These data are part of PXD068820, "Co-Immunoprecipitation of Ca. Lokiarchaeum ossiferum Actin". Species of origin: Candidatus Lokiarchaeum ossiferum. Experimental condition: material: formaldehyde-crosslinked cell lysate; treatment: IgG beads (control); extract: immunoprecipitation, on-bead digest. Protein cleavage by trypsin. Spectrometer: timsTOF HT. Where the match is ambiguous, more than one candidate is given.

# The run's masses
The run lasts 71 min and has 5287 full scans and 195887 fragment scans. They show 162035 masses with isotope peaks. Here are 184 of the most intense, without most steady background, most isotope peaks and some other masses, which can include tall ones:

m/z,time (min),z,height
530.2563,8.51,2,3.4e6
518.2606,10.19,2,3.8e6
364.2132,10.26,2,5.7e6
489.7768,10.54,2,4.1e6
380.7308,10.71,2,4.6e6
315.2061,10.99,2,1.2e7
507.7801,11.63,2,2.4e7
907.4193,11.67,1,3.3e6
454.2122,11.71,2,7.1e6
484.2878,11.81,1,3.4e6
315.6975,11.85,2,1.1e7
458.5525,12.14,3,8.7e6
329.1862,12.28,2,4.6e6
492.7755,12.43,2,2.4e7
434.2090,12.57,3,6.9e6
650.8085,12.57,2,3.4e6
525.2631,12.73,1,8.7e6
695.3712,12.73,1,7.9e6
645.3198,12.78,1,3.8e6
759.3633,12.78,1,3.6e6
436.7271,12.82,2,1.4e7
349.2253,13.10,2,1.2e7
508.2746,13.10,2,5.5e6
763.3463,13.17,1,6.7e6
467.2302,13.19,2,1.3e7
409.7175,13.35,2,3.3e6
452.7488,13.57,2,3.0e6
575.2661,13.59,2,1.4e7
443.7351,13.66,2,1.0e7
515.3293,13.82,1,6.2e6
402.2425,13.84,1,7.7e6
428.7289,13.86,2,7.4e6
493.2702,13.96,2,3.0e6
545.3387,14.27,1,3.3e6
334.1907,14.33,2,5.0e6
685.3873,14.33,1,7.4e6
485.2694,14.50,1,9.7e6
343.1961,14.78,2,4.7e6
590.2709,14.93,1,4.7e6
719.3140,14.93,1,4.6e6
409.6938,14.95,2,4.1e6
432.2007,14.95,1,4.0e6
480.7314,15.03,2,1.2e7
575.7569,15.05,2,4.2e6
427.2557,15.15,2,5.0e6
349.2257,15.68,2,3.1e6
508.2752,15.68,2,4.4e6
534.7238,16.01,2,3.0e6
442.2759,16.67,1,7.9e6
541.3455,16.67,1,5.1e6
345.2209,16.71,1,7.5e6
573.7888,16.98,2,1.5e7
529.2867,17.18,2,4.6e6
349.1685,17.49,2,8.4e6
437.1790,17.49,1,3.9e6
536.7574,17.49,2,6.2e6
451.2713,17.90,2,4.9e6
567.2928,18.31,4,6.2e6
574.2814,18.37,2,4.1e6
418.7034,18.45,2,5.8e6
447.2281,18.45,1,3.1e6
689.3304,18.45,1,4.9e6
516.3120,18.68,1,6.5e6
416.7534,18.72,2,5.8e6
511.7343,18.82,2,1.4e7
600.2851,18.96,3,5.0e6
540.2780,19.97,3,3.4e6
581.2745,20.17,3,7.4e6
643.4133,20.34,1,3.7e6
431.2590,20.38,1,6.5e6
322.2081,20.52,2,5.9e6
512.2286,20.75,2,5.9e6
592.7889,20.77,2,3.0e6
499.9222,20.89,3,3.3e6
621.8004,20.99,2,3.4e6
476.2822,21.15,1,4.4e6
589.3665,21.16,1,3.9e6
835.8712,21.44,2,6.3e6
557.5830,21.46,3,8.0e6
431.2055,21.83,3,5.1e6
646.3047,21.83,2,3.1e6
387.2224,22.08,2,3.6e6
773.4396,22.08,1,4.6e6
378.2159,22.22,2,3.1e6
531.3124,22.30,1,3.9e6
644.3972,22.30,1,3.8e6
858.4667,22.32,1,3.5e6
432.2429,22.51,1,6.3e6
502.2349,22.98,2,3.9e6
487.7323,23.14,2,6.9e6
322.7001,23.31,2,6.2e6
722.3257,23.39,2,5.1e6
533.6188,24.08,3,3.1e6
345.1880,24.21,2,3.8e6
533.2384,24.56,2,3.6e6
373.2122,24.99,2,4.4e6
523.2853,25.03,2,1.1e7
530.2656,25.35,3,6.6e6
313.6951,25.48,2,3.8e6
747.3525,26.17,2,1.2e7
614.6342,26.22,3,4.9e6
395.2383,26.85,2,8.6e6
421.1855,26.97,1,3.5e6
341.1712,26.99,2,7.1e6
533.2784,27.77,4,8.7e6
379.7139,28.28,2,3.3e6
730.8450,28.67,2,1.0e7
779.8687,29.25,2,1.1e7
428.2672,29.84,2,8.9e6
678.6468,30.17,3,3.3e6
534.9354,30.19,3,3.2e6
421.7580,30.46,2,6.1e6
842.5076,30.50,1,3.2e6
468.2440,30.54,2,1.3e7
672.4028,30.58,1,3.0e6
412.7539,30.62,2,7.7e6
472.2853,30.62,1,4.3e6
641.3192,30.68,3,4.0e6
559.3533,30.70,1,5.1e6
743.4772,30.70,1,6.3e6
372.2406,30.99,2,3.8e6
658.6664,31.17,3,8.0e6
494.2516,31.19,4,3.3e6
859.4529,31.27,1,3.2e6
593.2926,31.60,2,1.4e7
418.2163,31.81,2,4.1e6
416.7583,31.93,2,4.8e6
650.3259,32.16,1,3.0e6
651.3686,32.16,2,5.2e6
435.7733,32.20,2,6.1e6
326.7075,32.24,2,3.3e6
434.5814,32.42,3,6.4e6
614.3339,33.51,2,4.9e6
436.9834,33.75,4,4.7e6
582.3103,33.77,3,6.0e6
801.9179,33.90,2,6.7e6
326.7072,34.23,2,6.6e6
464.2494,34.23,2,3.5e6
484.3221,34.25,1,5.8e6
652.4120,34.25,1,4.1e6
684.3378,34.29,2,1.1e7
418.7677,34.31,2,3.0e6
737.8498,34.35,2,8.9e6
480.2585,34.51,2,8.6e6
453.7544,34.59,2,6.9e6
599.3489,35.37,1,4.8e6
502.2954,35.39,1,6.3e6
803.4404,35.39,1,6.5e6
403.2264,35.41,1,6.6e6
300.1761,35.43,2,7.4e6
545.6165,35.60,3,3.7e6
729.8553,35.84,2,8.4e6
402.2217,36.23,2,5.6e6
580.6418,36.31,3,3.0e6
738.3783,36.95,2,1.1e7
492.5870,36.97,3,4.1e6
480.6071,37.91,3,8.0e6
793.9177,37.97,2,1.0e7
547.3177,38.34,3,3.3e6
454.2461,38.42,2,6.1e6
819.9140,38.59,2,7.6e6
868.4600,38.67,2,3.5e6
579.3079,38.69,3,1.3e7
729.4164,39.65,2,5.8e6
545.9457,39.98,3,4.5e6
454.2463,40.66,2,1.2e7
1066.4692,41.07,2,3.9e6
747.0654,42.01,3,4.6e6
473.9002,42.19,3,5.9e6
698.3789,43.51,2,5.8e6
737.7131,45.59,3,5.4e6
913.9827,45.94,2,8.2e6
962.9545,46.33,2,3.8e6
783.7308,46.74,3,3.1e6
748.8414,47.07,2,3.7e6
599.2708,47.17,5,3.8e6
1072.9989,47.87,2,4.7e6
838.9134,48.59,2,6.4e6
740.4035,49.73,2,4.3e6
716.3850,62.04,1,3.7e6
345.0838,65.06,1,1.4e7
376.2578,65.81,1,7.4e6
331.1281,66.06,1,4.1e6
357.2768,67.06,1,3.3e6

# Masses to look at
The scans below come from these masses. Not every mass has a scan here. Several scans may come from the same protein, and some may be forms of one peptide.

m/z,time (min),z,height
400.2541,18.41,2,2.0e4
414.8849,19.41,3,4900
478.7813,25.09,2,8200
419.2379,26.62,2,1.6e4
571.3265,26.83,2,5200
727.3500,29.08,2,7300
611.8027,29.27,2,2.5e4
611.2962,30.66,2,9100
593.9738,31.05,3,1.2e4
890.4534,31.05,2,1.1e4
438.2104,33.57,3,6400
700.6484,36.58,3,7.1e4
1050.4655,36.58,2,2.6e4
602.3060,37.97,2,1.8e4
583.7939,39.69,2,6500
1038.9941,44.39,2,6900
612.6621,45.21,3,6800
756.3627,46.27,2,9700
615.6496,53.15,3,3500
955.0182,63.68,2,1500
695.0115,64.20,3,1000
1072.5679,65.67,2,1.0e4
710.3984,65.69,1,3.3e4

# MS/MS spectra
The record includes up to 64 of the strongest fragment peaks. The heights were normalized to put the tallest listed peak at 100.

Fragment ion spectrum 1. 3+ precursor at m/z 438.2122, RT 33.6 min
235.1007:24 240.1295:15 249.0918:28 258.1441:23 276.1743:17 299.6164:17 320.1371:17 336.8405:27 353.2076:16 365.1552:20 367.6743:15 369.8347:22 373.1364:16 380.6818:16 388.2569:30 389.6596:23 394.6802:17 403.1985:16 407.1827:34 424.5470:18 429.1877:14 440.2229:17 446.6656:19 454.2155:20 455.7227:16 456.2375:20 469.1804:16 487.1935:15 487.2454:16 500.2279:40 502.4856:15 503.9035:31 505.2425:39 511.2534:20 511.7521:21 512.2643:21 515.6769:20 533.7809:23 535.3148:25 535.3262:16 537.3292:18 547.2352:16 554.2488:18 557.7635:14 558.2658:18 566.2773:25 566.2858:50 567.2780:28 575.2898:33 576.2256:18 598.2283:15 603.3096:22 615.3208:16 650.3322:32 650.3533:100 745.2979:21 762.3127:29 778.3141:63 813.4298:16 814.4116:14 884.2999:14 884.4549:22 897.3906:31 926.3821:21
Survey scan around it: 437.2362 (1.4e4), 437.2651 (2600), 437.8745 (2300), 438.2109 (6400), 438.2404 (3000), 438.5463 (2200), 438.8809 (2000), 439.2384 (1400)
Shortlist:
1. YQHAYDFLQK (near certain)
Interpreted peaks: 258.1441 y2-17, 388.2569 y3, 389.6596 b6^2+, 429.1877 b3, 487.1935 internal HAYD, 500.2279 b4, 535.3262 y4, 566.2858 y9-18^2+, 575.2898 y9^2+, 650.3533 y5, 778.3141 b6, 884.4549 y7

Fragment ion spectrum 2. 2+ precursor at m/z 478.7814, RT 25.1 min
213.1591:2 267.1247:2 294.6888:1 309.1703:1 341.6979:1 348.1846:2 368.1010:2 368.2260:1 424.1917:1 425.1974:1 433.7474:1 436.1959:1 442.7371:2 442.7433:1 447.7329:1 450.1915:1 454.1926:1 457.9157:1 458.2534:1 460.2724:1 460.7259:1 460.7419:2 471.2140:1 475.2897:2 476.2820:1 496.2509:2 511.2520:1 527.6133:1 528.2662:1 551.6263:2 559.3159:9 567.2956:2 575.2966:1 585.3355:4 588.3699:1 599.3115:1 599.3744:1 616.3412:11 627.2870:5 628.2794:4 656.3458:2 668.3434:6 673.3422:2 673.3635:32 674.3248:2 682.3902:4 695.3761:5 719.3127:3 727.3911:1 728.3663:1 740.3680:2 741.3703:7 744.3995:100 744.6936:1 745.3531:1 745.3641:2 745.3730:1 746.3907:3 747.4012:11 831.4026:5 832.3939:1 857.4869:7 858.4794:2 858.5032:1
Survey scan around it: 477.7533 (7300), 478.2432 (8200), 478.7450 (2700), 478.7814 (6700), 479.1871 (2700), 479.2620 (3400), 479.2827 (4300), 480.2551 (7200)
Shortlist:
1. VIAGGPISSR (near certain)
Interpreted peaks: 213.1591 b2, 559.3159 y5, 599.3115 y6-17, 616.3412 y6, 656.3458 y7-17, 673.3635 y7, 744.3995 y8, 857.4869 y9

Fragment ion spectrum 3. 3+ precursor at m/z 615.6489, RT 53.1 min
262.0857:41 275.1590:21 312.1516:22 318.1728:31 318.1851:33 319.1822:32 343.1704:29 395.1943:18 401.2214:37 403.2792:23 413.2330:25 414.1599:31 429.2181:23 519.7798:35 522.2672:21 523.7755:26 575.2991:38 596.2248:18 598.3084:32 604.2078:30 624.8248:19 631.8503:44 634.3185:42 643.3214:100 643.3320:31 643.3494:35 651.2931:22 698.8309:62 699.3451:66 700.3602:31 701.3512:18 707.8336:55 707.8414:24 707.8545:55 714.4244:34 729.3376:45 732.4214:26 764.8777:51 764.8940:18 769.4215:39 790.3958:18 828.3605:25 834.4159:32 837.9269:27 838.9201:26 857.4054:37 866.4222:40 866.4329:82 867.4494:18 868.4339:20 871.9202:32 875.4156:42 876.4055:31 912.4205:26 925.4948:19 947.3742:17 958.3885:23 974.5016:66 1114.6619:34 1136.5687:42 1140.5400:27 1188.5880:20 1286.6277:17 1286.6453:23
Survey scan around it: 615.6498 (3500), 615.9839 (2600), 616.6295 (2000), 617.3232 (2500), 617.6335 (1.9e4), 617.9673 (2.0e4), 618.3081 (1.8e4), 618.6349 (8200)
Shortlist:
1. LGFLEPDVVYHEALDK (near certain)
Interpreted peaks: 318.1851 b3, 429.2181 y7-18^2+, 575.2991 y5, 634.3185 y11-18^2+, 643.3214 y11^2+, 698.8309 y12-18^2+, 699.3451 y12-17^2+, 700.3602 b12^2+, 707.8414 y12^2+, 837.9269 y14^2+, 857.4054 y7-18, 866.4329 y15^2+, 875.4156 y7, 974.5016 y8, 1188.5880 y10

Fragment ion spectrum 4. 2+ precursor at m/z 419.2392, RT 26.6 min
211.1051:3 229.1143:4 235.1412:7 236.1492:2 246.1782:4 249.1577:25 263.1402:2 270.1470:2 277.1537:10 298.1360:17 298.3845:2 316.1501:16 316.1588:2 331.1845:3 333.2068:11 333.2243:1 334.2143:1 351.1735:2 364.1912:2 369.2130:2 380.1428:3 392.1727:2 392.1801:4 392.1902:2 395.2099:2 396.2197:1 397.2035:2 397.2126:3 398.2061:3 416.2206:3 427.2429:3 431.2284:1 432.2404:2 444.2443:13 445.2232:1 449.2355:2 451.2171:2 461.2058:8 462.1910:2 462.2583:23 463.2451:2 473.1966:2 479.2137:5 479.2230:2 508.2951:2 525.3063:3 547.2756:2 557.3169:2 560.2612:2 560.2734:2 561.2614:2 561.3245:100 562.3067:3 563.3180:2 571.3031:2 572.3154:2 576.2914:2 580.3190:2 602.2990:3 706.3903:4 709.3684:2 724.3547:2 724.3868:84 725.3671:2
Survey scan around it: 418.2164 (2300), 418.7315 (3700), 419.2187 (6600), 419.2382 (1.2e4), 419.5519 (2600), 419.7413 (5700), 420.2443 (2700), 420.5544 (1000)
Shortlist:
1. LYVESVK (very likely)
Interpreted peaks: 235.1412 internal YV-28, 246.1782 y2, 249.1577 a2, 263.1402 internal YV, 277.1537 b2, 316.1501 internal VES, 333.2068 y3, 392.1801 internal YVE, 444.2443 y4-18, 445.2232 y4-17, 462.2583 y4, 479.2137 internal YVES, 561.3245 y5, 706.3903 y6-18, 724.3868 y6

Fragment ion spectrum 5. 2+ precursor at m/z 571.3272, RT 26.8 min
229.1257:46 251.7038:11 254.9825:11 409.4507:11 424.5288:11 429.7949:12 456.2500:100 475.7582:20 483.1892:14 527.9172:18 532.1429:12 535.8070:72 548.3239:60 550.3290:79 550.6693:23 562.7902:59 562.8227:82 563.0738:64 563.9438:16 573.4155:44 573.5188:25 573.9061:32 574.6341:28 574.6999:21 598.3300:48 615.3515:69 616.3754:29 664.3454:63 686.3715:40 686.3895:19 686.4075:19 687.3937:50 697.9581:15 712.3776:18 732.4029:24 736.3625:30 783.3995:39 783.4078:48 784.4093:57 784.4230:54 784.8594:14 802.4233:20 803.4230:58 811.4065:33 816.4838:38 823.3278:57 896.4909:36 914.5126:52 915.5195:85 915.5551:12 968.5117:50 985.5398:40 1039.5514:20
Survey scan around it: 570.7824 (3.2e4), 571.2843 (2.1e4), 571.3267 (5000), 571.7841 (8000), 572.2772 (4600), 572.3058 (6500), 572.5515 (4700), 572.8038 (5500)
Shortlist:
1. ARLDAANALAR (near certain)
Interpreted peaks: 229.1257 y2-17, 456.2500 b4, 475.7582 b10-17^2+, 535.8070 y10^2+, 562.8227 precursor-17^2+, 598.3300 b6, 615.3515 y6, 686.3895 y7, 712.3776 b7, 783.4078 b8, 784.4093 y8-17, 896.4909 b9, 914.5126 y9

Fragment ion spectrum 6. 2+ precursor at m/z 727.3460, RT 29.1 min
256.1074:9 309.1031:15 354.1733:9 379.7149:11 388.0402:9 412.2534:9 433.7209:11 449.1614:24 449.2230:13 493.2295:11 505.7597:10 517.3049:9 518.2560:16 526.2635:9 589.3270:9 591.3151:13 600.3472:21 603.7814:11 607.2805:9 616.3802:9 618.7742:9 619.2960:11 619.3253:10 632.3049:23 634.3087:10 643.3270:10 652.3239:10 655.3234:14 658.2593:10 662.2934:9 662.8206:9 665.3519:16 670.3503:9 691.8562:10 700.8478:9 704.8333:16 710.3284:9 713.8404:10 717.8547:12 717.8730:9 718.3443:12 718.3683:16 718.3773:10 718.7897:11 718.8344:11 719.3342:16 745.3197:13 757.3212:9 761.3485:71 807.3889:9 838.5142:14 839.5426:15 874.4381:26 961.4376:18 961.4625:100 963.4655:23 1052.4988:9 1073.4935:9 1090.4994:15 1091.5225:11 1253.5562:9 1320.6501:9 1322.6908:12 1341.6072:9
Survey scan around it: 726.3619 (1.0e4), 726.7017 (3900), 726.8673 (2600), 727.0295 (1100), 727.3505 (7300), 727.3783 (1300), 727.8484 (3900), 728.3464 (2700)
Shortlist:
1. ISYESIENQDQK (near certain)
Interpreted peaks: 493.2295 b4, 518.2560 y4, 618.7742 y10-17^2+, 632.3049 y5, 662.2934 y11-17^2+, 718.3443 precursor-18^2+, 718.8344 precursor-17^2+, 719.3342 precursor-17^2+ isotope, 761.3485 y6, 874.4381 y7, 961.4625 y8, 1073.4935 y9-17, 1090.4994 y9, 1253.5562 y10

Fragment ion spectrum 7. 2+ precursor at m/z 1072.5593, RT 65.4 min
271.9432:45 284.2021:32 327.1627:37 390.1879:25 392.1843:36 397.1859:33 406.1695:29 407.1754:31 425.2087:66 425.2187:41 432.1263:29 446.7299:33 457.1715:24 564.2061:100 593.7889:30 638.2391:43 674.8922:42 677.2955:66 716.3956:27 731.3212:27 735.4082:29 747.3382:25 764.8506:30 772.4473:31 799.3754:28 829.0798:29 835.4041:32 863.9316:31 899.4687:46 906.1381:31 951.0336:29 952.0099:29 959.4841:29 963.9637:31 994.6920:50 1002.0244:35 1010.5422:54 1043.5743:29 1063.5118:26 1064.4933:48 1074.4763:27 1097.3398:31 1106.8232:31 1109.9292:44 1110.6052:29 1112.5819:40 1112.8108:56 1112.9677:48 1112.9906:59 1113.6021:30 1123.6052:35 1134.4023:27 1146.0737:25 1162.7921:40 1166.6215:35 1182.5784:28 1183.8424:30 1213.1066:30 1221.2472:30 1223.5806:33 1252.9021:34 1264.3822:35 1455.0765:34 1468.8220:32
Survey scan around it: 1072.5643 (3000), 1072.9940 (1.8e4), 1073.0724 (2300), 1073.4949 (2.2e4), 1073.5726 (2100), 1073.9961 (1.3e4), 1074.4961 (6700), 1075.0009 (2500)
Shortlist: unassigned

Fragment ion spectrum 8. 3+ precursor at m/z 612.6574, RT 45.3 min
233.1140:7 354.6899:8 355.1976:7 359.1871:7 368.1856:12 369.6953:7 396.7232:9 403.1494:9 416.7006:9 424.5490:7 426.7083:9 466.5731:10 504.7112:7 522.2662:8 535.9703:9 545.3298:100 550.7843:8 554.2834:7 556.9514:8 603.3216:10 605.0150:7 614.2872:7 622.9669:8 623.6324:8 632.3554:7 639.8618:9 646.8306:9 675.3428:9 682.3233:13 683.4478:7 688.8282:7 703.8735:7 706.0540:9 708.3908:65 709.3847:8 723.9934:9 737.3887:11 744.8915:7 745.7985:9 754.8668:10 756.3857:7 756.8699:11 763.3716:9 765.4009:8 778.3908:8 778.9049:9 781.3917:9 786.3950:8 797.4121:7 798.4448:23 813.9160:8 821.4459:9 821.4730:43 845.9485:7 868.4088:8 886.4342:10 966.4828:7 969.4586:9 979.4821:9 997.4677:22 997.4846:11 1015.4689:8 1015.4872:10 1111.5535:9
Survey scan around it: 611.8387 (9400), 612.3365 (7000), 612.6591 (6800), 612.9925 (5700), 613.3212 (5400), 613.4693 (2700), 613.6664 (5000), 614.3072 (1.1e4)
Shortlist:
1. ELTSHNVSFIYPTSLK (very likely)
Interpreted peaks: 545.3298 y5, 682.3233 b6, 708.3908 y6, 763.3716 b7-18, 781.3917 b7, 797.4121 y14^2+, 821.4730 y7, 868.4088 b8, 997.4677 b9-18, 1015.4872 b9, 1111.5535 b10-17

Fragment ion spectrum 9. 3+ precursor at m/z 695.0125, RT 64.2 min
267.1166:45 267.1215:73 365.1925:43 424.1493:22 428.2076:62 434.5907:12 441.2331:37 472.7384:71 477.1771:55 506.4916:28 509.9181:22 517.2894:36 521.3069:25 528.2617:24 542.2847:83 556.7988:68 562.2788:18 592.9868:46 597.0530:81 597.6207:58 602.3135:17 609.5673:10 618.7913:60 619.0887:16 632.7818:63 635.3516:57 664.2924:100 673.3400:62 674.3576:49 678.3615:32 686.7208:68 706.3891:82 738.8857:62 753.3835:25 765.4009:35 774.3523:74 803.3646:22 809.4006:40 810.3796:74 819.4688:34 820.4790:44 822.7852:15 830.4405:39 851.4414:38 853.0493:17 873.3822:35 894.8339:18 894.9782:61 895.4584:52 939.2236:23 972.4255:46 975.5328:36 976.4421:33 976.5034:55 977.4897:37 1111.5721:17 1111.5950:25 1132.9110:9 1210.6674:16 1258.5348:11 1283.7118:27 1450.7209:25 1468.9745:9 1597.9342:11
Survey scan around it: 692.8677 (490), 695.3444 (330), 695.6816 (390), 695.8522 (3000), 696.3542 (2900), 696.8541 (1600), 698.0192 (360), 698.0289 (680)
Shortlist:
1. MYEAIGHAVYELANVFQK (near certain)
Interpreted peaks: 267.1166 a2, 365.1925 internal GHAV, 424.1493 b3, 477.1771 b4-18, 521.3069 y4, 632.7818 b11^2+, 635.3516 y5, 706.3891 y6, 819.4688 y7, 830.4405 y15^2+, 873.3822 b8, 894.9782 y16^2+, 976.5034 y17^2+, 1111.5721 y9, 1210.6674 y10

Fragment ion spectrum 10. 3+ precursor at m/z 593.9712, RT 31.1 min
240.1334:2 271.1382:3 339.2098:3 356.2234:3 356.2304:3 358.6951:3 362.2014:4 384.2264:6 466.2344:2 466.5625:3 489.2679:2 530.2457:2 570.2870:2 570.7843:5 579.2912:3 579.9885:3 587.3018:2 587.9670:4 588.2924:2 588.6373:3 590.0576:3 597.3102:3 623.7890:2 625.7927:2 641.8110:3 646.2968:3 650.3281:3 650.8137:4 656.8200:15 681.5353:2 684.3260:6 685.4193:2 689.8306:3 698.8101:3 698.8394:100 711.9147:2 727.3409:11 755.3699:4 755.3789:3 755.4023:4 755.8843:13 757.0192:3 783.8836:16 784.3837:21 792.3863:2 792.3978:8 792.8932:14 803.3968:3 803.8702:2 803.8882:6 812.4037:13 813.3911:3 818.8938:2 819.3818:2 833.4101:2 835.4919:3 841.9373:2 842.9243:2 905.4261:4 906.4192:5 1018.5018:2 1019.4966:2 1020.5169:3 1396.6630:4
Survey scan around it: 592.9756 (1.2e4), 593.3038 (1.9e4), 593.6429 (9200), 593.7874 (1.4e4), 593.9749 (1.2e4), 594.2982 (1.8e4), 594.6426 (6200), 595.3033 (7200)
Shortlist:
1. GVNIPSGHLSTENPTEK (very likely)
Interpreted peaks: 271.1382 b3, 356.2304 a4, 384.2264 b4, 570.2870 y5-18, 579.2912 internal PSGHLS, 587.9670 precursor-18^3+, 588.2924 y5, 641.8110 y12-17^2+, 689.8306 y13-18^2+, 698.8394 y13^2+, 755.3789 y14^2+, 803.3968 y15-18^2+, 803.8882 y15-17^2+, 812.4037 y15^2+, 905.4261 y8, 1018.5018 y9, 1019.4966 y9 isotope, 1396.6630 y13

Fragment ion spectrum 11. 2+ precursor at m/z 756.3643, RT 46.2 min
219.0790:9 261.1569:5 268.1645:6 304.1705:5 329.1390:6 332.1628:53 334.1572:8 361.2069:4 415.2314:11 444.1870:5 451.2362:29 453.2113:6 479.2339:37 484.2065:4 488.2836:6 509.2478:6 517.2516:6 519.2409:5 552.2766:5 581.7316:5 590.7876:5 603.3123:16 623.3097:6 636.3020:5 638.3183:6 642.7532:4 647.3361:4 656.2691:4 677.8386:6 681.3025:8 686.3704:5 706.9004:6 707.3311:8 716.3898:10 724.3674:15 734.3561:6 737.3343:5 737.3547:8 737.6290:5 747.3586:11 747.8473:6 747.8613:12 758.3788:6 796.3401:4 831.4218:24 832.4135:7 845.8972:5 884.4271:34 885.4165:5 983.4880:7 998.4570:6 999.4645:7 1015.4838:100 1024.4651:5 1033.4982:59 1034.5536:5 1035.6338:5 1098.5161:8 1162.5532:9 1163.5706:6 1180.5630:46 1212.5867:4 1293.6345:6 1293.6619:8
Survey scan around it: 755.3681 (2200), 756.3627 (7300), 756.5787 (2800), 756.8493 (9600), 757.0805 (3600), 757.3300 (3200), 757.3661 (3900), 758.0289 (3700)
Shortlist:
1. AEVNDVFNAVYDR (very likely)
Interpreted peaks: 453.2113 y3, 552.2766 y4, 623.3097 y5, 737.3547 y6, 747.3586 precursor-18^2+, 747.8473 precursor-17^2+, 747.8613 precursor-18^2+ isotope, 884.4271 y7, 983.4880 y8, 1098.5161 y9, 1212.5867 y10, 1293.6345 y11-18

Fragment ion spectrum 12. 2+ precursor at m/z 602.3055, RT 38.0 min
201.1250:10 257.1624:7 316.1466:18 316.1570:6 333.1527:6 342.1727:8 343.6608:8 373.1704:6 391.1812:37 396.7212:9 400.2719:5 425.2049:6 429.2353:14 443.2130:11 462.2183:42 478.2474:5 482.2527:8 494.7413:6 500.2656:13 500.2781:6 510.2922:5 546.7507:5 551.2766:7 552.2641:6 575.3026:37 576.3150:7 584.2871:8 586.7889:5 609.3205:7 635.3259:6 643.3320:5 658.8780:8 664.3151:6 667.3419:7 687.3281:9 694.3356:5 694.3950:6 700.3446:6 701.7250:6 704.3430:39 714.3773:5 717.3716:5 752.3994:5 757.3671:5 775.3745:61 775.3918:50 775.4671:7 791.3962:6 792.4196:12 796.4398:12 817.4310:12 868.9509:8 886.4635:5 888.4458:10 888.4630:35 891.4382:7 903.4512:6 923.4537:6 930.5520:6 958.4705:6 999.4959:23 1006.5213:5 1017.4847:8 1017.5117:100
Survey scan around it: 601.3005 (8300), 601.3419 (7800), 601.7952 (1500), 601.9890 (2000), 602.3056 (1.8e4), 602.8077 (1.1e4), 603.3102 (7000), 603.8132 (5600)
Shortlist:
1. SVELAEIAEDK (near certain)
Interpreted peaks: 316.1466 b3, 373.1704 y3-18, 391.1812 y3, 429.2353 b4, 443.2130 internal ELAE, 462.2183 y4, 482.2527 b5-18, 500.2656 b5, 575.3026 y5, 687.3281 y6-17, 704.3430 y6, 757.3671 y7-18, 775.3918 y7, 888.4630 y8, 999.4959 y9-18, 1017.5117 y9

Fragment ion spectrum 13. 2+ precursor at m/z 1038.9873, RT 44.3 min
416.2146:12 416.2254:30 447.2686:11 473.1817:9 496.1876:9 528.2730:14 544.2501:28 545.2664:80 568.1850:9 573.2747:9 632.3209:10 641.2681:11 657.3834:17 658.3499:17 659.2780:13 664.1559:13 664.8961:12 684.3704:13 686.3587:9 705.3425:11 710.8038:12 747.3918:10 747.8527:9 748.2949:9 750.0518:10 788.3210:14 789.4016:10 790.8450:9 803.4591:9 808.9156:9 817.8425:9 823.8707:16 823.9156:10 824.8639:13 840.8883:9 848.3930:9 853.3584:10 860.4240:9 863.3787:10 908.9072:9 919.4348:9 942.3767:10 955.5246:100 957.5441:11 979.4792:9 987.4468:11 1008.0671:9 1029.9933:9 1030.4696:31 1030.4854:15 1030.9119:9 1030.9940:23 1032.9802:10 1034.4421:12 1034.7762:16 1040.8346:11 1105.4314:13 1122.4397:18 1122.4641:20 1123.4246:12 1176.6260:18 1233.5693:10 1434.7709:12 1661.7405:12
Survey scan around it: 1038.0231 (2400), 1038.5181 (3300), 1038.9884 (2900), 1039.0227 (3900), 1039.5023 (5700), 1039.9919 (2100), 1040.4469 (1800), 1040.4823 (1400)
Shortlist:
1. NQMAVDENGYPLSLEPSGR (very likely)
Interpreted peaks: 416.2254 y4, 544.2501 b5, 545.2664 y5, 641.2681 b6-18, 658.3499 y6, 659.2780 b6, 788.3210 b7, 955.5246 y9, 1029.9933 precursor-18^2+, 1030.4696 precursor-17^2+, 1105.4314 b10-17, 1122.4641 b10, 1661.7405 b15

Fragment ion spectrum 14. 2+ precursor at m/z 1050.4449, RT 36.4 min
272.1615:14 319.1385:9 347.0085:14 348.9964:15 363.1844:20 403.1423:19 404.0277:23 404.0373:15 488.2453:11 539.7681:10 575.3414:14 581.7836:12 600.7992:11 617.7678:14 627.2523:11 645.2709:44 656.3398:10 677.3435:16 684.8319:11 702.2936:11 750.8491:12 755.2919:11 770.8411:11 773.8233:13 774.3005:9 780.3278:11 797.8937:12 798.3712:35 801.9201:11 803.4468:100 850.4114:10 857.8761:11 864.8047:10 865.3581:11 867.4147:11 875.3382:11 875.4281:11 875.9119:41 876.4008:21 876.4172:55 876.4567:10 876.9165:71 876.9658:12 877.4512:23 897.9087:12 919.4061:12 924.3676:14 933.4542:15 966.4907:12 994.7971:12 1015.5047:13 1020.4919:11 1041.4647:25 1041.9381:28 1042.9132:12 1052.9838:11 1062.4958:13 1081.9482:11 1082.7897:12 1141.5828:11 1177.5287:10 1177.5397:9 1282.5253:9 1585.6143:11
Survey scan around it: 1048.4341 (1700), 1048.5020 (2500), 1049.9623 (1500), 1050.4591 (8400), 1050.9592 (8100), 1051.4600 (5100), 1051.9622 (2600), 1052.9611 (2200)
Shortlist:
1. EDTGIEYDDEDNEVLESK (very likely)
Interpreted peaks: 363.1844 y3, 403.1423 b4, 575.3414 y5, 627.2523 b6-18, 645.2709 b6, 919.4061 y16-18^2+, 933.4542 y8, 1041.9381 precursor-17^2+, 1062.4958 y9, 1177.5287 y10

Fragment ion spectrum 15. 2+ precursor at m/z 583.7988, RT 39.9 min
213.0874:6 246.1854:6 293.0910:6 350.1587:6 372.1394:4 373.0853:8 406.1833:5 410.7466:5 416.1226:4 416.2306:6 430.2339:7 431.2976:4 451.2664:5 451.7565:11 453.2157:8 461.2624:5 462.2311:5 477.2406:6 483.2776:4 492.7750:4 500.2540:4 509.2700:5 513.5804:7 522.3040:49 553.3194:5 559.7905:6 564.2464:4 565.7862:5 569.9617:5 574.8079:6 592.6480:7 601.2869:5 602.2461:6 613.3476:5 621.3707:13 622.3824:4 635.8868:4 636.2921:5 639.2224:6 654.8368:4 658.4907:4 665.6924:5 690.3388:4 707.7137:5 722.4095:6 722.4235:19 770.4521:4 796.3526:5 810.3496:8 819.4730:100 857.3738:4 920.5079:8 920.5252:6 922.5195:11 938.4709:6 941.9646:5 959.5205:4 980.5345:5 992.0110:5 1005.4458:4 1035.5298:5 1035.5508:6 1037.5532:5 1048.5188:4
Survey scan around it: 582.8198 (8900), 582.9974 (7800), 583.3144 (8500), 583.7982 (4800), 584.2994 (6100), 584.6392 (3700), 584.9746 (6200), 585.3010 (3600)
Shortlist:
1. MDTPTVAYLR (near certain)
Interpreted peaks: 451.2664 y3, 451.7565 y8-18^2+, 509.2700 y9-18^2+, 522.3040 y4, 621.3707 y5, 722.4235 y6, 819.4730 y7, 920.5252 y8, 1035.5508 y9

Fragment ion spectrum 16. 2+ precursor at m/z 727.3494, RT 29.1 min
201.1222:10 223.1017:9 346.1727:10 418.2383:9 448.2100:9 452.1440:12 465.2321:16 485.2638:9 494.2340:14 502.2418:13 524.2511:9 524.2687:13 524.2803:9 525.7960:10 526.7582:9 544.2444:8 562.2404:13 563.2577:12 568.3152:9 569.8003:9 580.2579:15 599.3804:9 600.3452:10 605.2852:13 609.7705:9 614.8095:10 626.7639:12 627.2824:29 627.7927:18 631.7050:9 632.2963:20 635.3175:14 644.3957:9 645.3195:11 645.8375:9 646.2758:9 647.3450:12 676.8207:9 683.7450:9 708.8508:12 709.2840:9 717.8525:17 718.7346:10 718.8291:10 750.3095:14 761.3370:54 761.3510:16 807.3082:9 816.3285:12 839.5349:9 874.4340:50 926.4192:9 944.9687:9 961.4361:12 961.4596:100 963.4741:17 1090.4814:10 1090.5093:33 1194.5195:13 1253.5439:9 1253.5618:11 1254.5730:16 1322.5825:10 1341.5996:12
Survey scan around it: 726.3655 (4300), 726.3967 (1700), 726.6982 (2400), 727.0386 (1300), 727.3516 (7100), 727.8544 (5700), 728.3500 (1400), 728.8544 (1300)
The same precursor as scan 6 and at about the same time. Shared peaks include that scan's y5, y6, y8 and y10.
Shortlist:
1. ISYESIENQDQK (near certain)
Interpreted peaks: 201.1222 b2, 346.1727 b3-18, 580.2579 b5, 627.2824 y10^2+, 632.2963 y5, 718.8291 precursor-17^2+, 761.3370 y6, 961.4596 y8, 1253.5618 y10, 1254.5730 y10 isotope, 1322.5825 y11-18

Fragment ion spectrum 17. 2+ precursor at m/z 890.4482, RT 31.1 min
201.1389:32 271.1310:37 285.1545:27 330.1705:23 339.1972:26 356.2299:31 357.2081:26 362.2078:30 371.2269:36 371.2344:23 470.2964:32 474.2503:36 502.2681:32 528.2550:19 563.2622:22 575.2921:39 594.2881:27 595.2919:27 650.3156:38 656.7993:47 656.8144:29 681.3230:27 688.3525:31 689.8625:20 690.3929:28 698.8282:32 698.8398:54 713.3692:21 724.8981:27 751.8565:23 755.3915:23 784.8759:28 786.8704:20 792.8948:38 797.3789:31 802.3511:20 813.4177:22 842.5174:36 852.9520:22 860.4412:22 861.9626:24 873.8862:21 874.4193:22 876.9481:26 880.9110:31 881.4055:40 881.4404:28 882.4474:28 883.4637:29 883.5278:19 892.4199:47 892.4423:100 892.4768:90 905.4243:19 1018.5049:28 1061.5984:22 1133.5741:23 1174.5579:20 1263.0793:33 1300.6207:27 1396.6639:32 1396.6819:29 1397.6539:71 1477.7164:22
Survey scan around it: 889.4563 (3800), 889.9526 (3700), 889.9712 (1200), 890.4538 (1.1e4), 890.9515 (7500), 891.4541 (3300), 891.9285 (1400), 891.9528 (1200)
The same neutral mass as scan 10, in a different charge state and at about the same time. Recurring here: scan 10's y8, y9, y13, y13^2+ and y14^2+.
Shortlist:
1. GVNIPSGHLSTENPTEK (very likely)
Interpreted peaks: 474.2503 y4, 650.3156 y12^2+, 698.8398 y13^2+, 755.3915 y14^2+, 881.4404 precursor-18^2+, 905.4243 y8, 1018.5049 y9, 1396.6639 y13

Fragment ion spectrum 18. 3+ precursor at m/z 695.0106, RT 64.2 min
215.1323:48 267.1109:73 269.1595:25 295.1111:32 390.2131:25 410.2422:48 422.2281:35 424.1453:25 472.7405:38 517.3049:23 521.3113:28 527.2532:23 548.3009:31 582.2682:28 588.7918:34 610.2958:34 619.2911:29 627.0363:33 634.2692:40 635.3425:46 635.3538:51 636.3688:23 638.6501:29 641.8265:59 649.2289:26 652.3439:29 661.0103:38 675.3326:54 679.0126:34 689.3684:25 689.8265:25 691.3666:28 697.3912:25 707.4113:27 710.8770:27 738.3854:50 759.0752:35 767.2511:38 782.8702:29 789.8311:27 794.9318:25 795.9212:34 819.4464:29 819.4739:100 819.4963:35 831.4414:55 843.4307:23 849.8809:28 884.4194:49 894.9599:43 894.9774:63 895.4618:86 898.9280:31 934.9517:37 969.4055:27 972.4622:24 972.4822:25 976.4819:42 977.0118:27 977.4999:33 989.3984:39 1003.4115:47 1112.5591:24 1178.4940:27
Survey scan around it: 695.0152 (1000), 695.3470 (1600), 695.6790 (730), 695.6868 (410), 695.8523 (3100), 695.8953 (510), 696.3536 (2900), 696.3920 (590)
Same precursor as scan 9 and at about the same time. Recurring here: that scan's b3, y4, y5, y7, y16^2+ and y17^2+.
Shortlist:
1. MYEAIGHAVYELANVFQK (near certain)
Interpreted peaks: 267.1109 a2, 295.1111 b2, 410.2422 y7^2+, 424.1453 b3, 521.3113 y4, 635.3538 y5, 689.3684 y6-17, 738.3854 y13^2+, 794.9318 y14^2+, 819.4739 y7, 894.9599 y16^2+, 895.4618 y16^2+ isotope, 972.4622 b9, 976.4819 y17^2+

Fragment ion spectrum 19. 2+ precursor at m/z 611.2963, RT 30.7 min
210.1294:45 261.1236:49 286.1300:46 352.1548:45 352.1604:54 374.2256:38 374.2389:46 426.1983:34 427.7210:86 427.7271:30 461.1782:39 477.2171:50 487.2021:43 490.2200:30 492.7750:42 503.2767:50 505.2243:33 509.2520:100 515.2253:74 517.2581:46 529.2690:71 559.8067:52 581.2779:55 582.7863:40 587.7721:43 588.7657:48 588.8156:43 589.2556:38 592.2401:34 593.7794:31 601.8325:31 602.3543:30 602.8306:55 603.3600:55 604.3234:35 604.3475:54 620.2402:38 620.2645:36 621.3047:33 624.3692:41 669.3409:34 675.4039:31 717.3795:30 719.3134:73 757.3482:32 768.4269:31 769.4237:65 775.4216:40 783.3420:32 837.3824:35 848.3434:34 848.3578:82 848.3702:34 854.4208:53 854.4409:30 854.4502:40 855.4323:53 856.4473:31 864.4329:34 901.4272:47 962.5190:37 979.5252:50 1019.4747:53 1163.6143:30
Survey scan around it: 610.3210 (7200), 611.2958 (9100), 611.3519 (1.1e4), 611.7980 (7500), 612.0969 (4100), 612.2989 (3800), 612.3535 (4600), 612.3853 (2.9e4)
Shortlist:
1. GFYHDVEIGGK (near certain)
Interpreted peaks: 352.1604 internal HDV, 374.2389 y4, 427.7210 y8^2+, 487.2021 b4-18, 503.2767 y5, 505.2243 b4, 509.2520 y9^2+, 515.2253 internal YHDV, 582.7863 y10^2+, 602.3543 y6, 620.2402 b5, 717.3795 y7, 719.3134 b6, 848.3578 b7, 854.4409 y8

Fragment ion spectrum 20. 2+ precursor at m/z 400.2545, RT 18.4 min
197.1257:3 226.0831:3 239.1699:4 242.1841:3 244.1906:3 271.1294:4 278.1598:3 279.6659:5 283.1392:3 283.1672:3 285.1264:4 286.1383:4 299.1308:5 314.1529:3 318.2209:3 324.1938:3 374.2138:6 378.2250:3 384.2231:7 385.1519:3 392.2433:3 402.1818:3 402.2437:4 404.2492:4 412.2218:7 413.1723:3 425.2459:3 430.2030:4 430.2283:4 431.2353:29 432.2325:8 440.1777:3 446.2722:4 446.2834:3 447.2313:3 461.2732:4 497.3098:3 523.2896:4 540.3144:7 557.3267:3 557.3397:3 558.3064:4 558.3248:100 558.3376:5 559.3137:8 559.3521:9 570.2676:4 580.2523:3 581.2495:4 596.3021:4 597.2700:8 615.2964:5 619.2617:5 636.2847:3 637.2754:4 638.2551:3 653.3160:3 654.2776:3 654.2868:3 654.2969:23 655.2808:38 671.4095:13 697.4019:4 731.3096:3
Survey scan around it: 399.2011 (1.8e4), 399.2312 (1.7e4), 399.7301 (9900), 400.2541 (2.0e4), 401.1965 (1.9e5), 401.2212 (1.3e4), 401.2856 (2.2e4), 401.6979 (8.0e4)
Shortlist:
1. KIPNSIK (long shot)
Interpreted peaks: 242.1841 b2, 279.6659 y5^2+, 412.2218 internal IPNS, 461.2732 y4, 523.2896 b5-17, 540.3144 b5, 558.3248 y5, 671.4095 y6

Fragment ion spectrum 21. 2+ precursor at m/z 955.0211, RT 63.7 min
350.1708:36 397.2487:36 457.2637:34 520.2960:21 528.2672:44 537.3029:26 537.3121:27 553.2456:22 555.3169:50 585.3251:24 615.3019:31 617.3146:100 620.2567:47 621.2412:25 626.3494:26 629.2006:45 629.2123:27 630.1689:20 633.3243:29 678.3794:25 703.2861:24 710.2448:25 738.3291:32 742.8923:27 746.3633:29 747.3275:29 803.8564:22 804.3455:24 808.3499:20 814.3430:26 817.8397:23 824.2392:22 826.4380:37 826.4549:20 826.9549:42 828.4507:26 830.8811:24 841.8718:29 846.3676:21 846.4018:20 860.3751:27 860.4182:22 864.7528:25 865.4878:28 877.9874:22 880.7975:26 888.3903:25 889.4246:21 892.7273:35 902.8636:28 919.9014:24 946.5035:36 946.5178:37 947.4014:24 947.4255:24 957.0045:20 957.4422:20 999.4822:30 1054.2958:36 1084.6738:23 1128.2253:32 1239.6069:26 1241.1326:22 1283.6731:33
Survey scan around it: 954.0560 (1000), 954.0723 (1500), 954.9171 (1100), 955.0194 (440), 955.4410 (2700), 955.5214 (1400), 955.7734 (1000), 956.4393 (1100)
Shortlist:
1. VGTPSIAPLVQLIDNDEK (toss-up)
Interpreted peaks: 537.3029 b6-18, 555.3169 b6, 620.2567 y5, 626.3494 b7, 826.4549 y15^2+, 946.5035 precursor-17^2+

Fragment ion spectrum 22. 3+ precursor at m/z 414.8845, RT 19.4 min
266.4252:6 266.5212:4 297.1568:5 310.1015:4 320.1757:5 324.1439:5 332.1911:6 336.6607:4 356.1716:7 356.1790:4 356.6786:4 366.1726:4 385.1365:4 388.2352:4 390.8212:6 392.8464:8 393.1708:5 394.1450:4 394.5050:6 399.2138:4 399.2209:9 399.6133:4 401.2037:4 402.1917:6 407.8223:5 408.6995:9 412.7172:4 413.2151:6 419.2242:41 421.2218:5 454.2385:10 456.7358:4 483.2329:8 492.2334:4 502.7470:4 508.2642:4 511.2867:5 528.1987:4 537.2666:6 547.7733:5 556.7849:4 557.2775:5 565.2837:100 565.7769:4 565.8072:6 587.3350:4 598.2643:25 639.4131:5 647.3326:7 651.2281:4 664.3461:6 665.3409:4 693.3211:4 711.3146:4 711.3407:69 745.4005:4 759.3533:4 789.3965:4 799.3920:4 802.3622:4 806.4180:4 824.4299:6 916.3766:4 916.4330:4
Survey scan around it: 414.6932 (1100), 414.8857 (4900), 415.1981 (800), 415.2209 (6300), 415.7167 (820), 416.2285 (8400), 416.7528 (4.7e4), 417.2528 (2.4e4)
Shortlist:
1. LGRPGDDISGQK (near certain)
Interpreted peaks: 332.1911 y3, 356.1716 b7^2+, 385.1365 internal PGDD, 402.1917 y4-17, 412.7172 b8^2+, 419.2242 y4, 565.2837 y11^2+, 647.3326 y6, 693.3211 b7-18, 711.3407 b7, 802.3622 y8-17, 806.4180 b8-18, 824.4299 b8, 916.4330 y9

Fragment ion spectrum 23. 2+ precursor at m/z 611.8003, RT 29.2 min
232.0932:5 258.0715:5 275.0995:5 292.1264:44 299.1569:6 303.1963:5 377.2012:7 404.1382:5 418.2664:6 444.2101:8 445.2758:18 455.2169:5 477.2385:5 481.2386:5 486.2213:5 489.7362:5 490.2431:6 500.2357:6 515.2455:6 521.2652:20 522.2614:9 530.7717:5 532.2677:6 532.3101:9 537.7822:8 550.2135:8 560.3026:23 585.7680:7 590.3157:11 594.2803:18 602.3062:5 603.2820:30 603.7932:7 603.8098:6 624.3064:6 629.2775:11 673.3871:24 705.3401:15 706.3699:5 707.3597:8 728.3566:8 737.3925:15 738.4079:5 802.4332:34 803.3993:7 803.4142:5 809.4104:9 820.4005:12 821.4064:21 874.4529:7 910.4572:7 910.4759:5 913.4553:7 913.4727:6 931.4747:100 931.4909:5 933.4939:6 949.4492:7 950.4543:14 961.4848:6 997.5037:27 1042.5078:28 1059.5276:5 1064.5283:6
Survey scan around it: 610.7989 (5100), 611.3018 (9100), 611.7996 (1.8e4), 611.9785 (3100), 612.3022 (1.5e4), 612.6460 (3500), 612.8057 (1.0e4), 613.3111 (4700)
Shortlist:
1. YQEELDAAVGK (near certain)
Interpreted peaks: 275.0995 b2-17, 292.1264 b2, 445.2758 y5, 500.2357 internal QEEL, 521.2652 y10-18^2+, 550.2135 b4, 560.3026 y6, 603.2820 precursor-17^2+, 673.3871 y7, 802.4332 y8, 913.4553 y9-18, 931.4747 y9, 1042.5078 y10-17, 1059.5276 y10

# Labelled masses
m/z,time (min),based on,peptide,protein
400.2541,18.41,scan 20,KIPNSIK (only a guess),"Indolepyruvate oxidoreductase subunit IorA (A0ABY6HY51), if the peptide is right"
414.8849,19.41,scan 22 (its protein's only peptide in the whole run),LGRPGDDISGQK,Coenzyme A disulfide reductase (A0ABY6HSD1) (rests on one peptide)
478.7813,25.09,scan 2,VIAGGPISSR,Pyruvate kinase (A0ABY6HXJ5)
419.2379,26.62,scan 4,LYVESVK,Tetratricopeptide repeat protein (A0ABY6HSM3)
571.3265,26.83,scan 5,ARLDAANALAR,HEAT repeat domain-containing protein (A0ABY6HRA4)
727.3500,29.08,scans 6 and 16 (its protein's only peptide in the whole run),ISYESIENQDQK,Uncharacterized protein (A0ABY6HUQ7) (rests on one peptide)
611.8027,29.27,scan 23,YQEELDAAVGK,Tetratricopeptide repeat protein (A0ABY6HSM3)
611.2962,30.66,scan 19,GFYHDVEIGGK,Pyruvate kinase (A0ABY6HXJ5)
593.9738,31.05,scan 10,GVNIPSGHLSTENPTEK,Pyruvate kinase (A0ABY6HXJ5)
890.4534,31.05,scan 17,GVNIPSGHLSTENPTEK,Pyruvate kinase (A0ABY6HXJ5)
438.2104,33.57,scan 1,YQHAYDFLQK,Tetratricopeptide repeat protein (A0ABY6HSM3)
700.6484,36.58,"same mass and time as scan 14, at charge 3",EDTGIEYDDEDNEVLESK,Elongation factor 2 (A0ABY6HYS0)
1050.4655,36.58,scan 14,EDTGIEYDDEDNEVLESK,Elongation factor 2 (A0ABY6HYS0)
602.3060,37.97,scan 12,SVELAEIAEDK,Tetratricopeptide repeat protein (A0ABY6HSM3)
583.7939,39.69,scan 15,MDTPTVAYLR,Elongation factor 2 (A0ABY6HYS0)
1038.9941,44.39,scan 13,NQMAVDENGYPLSLEPSGR,Peptidase S8/S53 domain-containing protein (A0ABY6HNV3)
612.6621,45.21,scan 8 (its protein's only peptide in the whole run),ELTSHNVSFIYPTSLK,Uncharacterized protein (A0ABY6HPL4) (rests on one peptide)
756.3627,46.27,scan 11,AEVNDVFNAVYDR,Pyruvate kinase (A0ABY6HXJ5)
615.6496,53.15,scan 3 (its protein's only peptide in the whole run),LGFLEPDVVYHEALDK,Glutamate mutase sigma subunit (A0ABY6HS12) (rests on one peptide)
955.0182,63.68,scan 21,VGTPSIAPLVQLIDNDEK (uncertain),"HEAT repeat domain-containing protein (A0ABY6HRA4), if the peptide is right"
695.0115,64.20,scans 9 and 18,MYEAIGHAVYELANVFQK,Pyruvate kinase (A0ABY6HXJ5)
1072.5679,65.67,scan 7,not assigned,-
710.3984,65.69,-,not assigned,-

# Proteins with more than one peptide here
- Scans 1, 4, 12 and 23: 4 peptides of Tetratricopeptide repeat protein (NEF87_002794, A0ABY6HSM3). These scans cover residues 31-37, 51-61, 86-95 and 416-426 of its 445 residues.
- Scans 2, 9, 10, 11, 17, 18 and 19: 5 peptides of Pyruvate kinase (NEF87_004534, A0ABY6HXJ5). These scans cover residues 116-126, 152-161, 163-179, 299-311 and 360-377 of its 503 residues.
- Scans 14 and 15: 2 peptides of Elongation factor 2 (NEF87_004973, A0ABY6HYS0). These scans cover residues 499-508 and 555-572 of its 763 residues.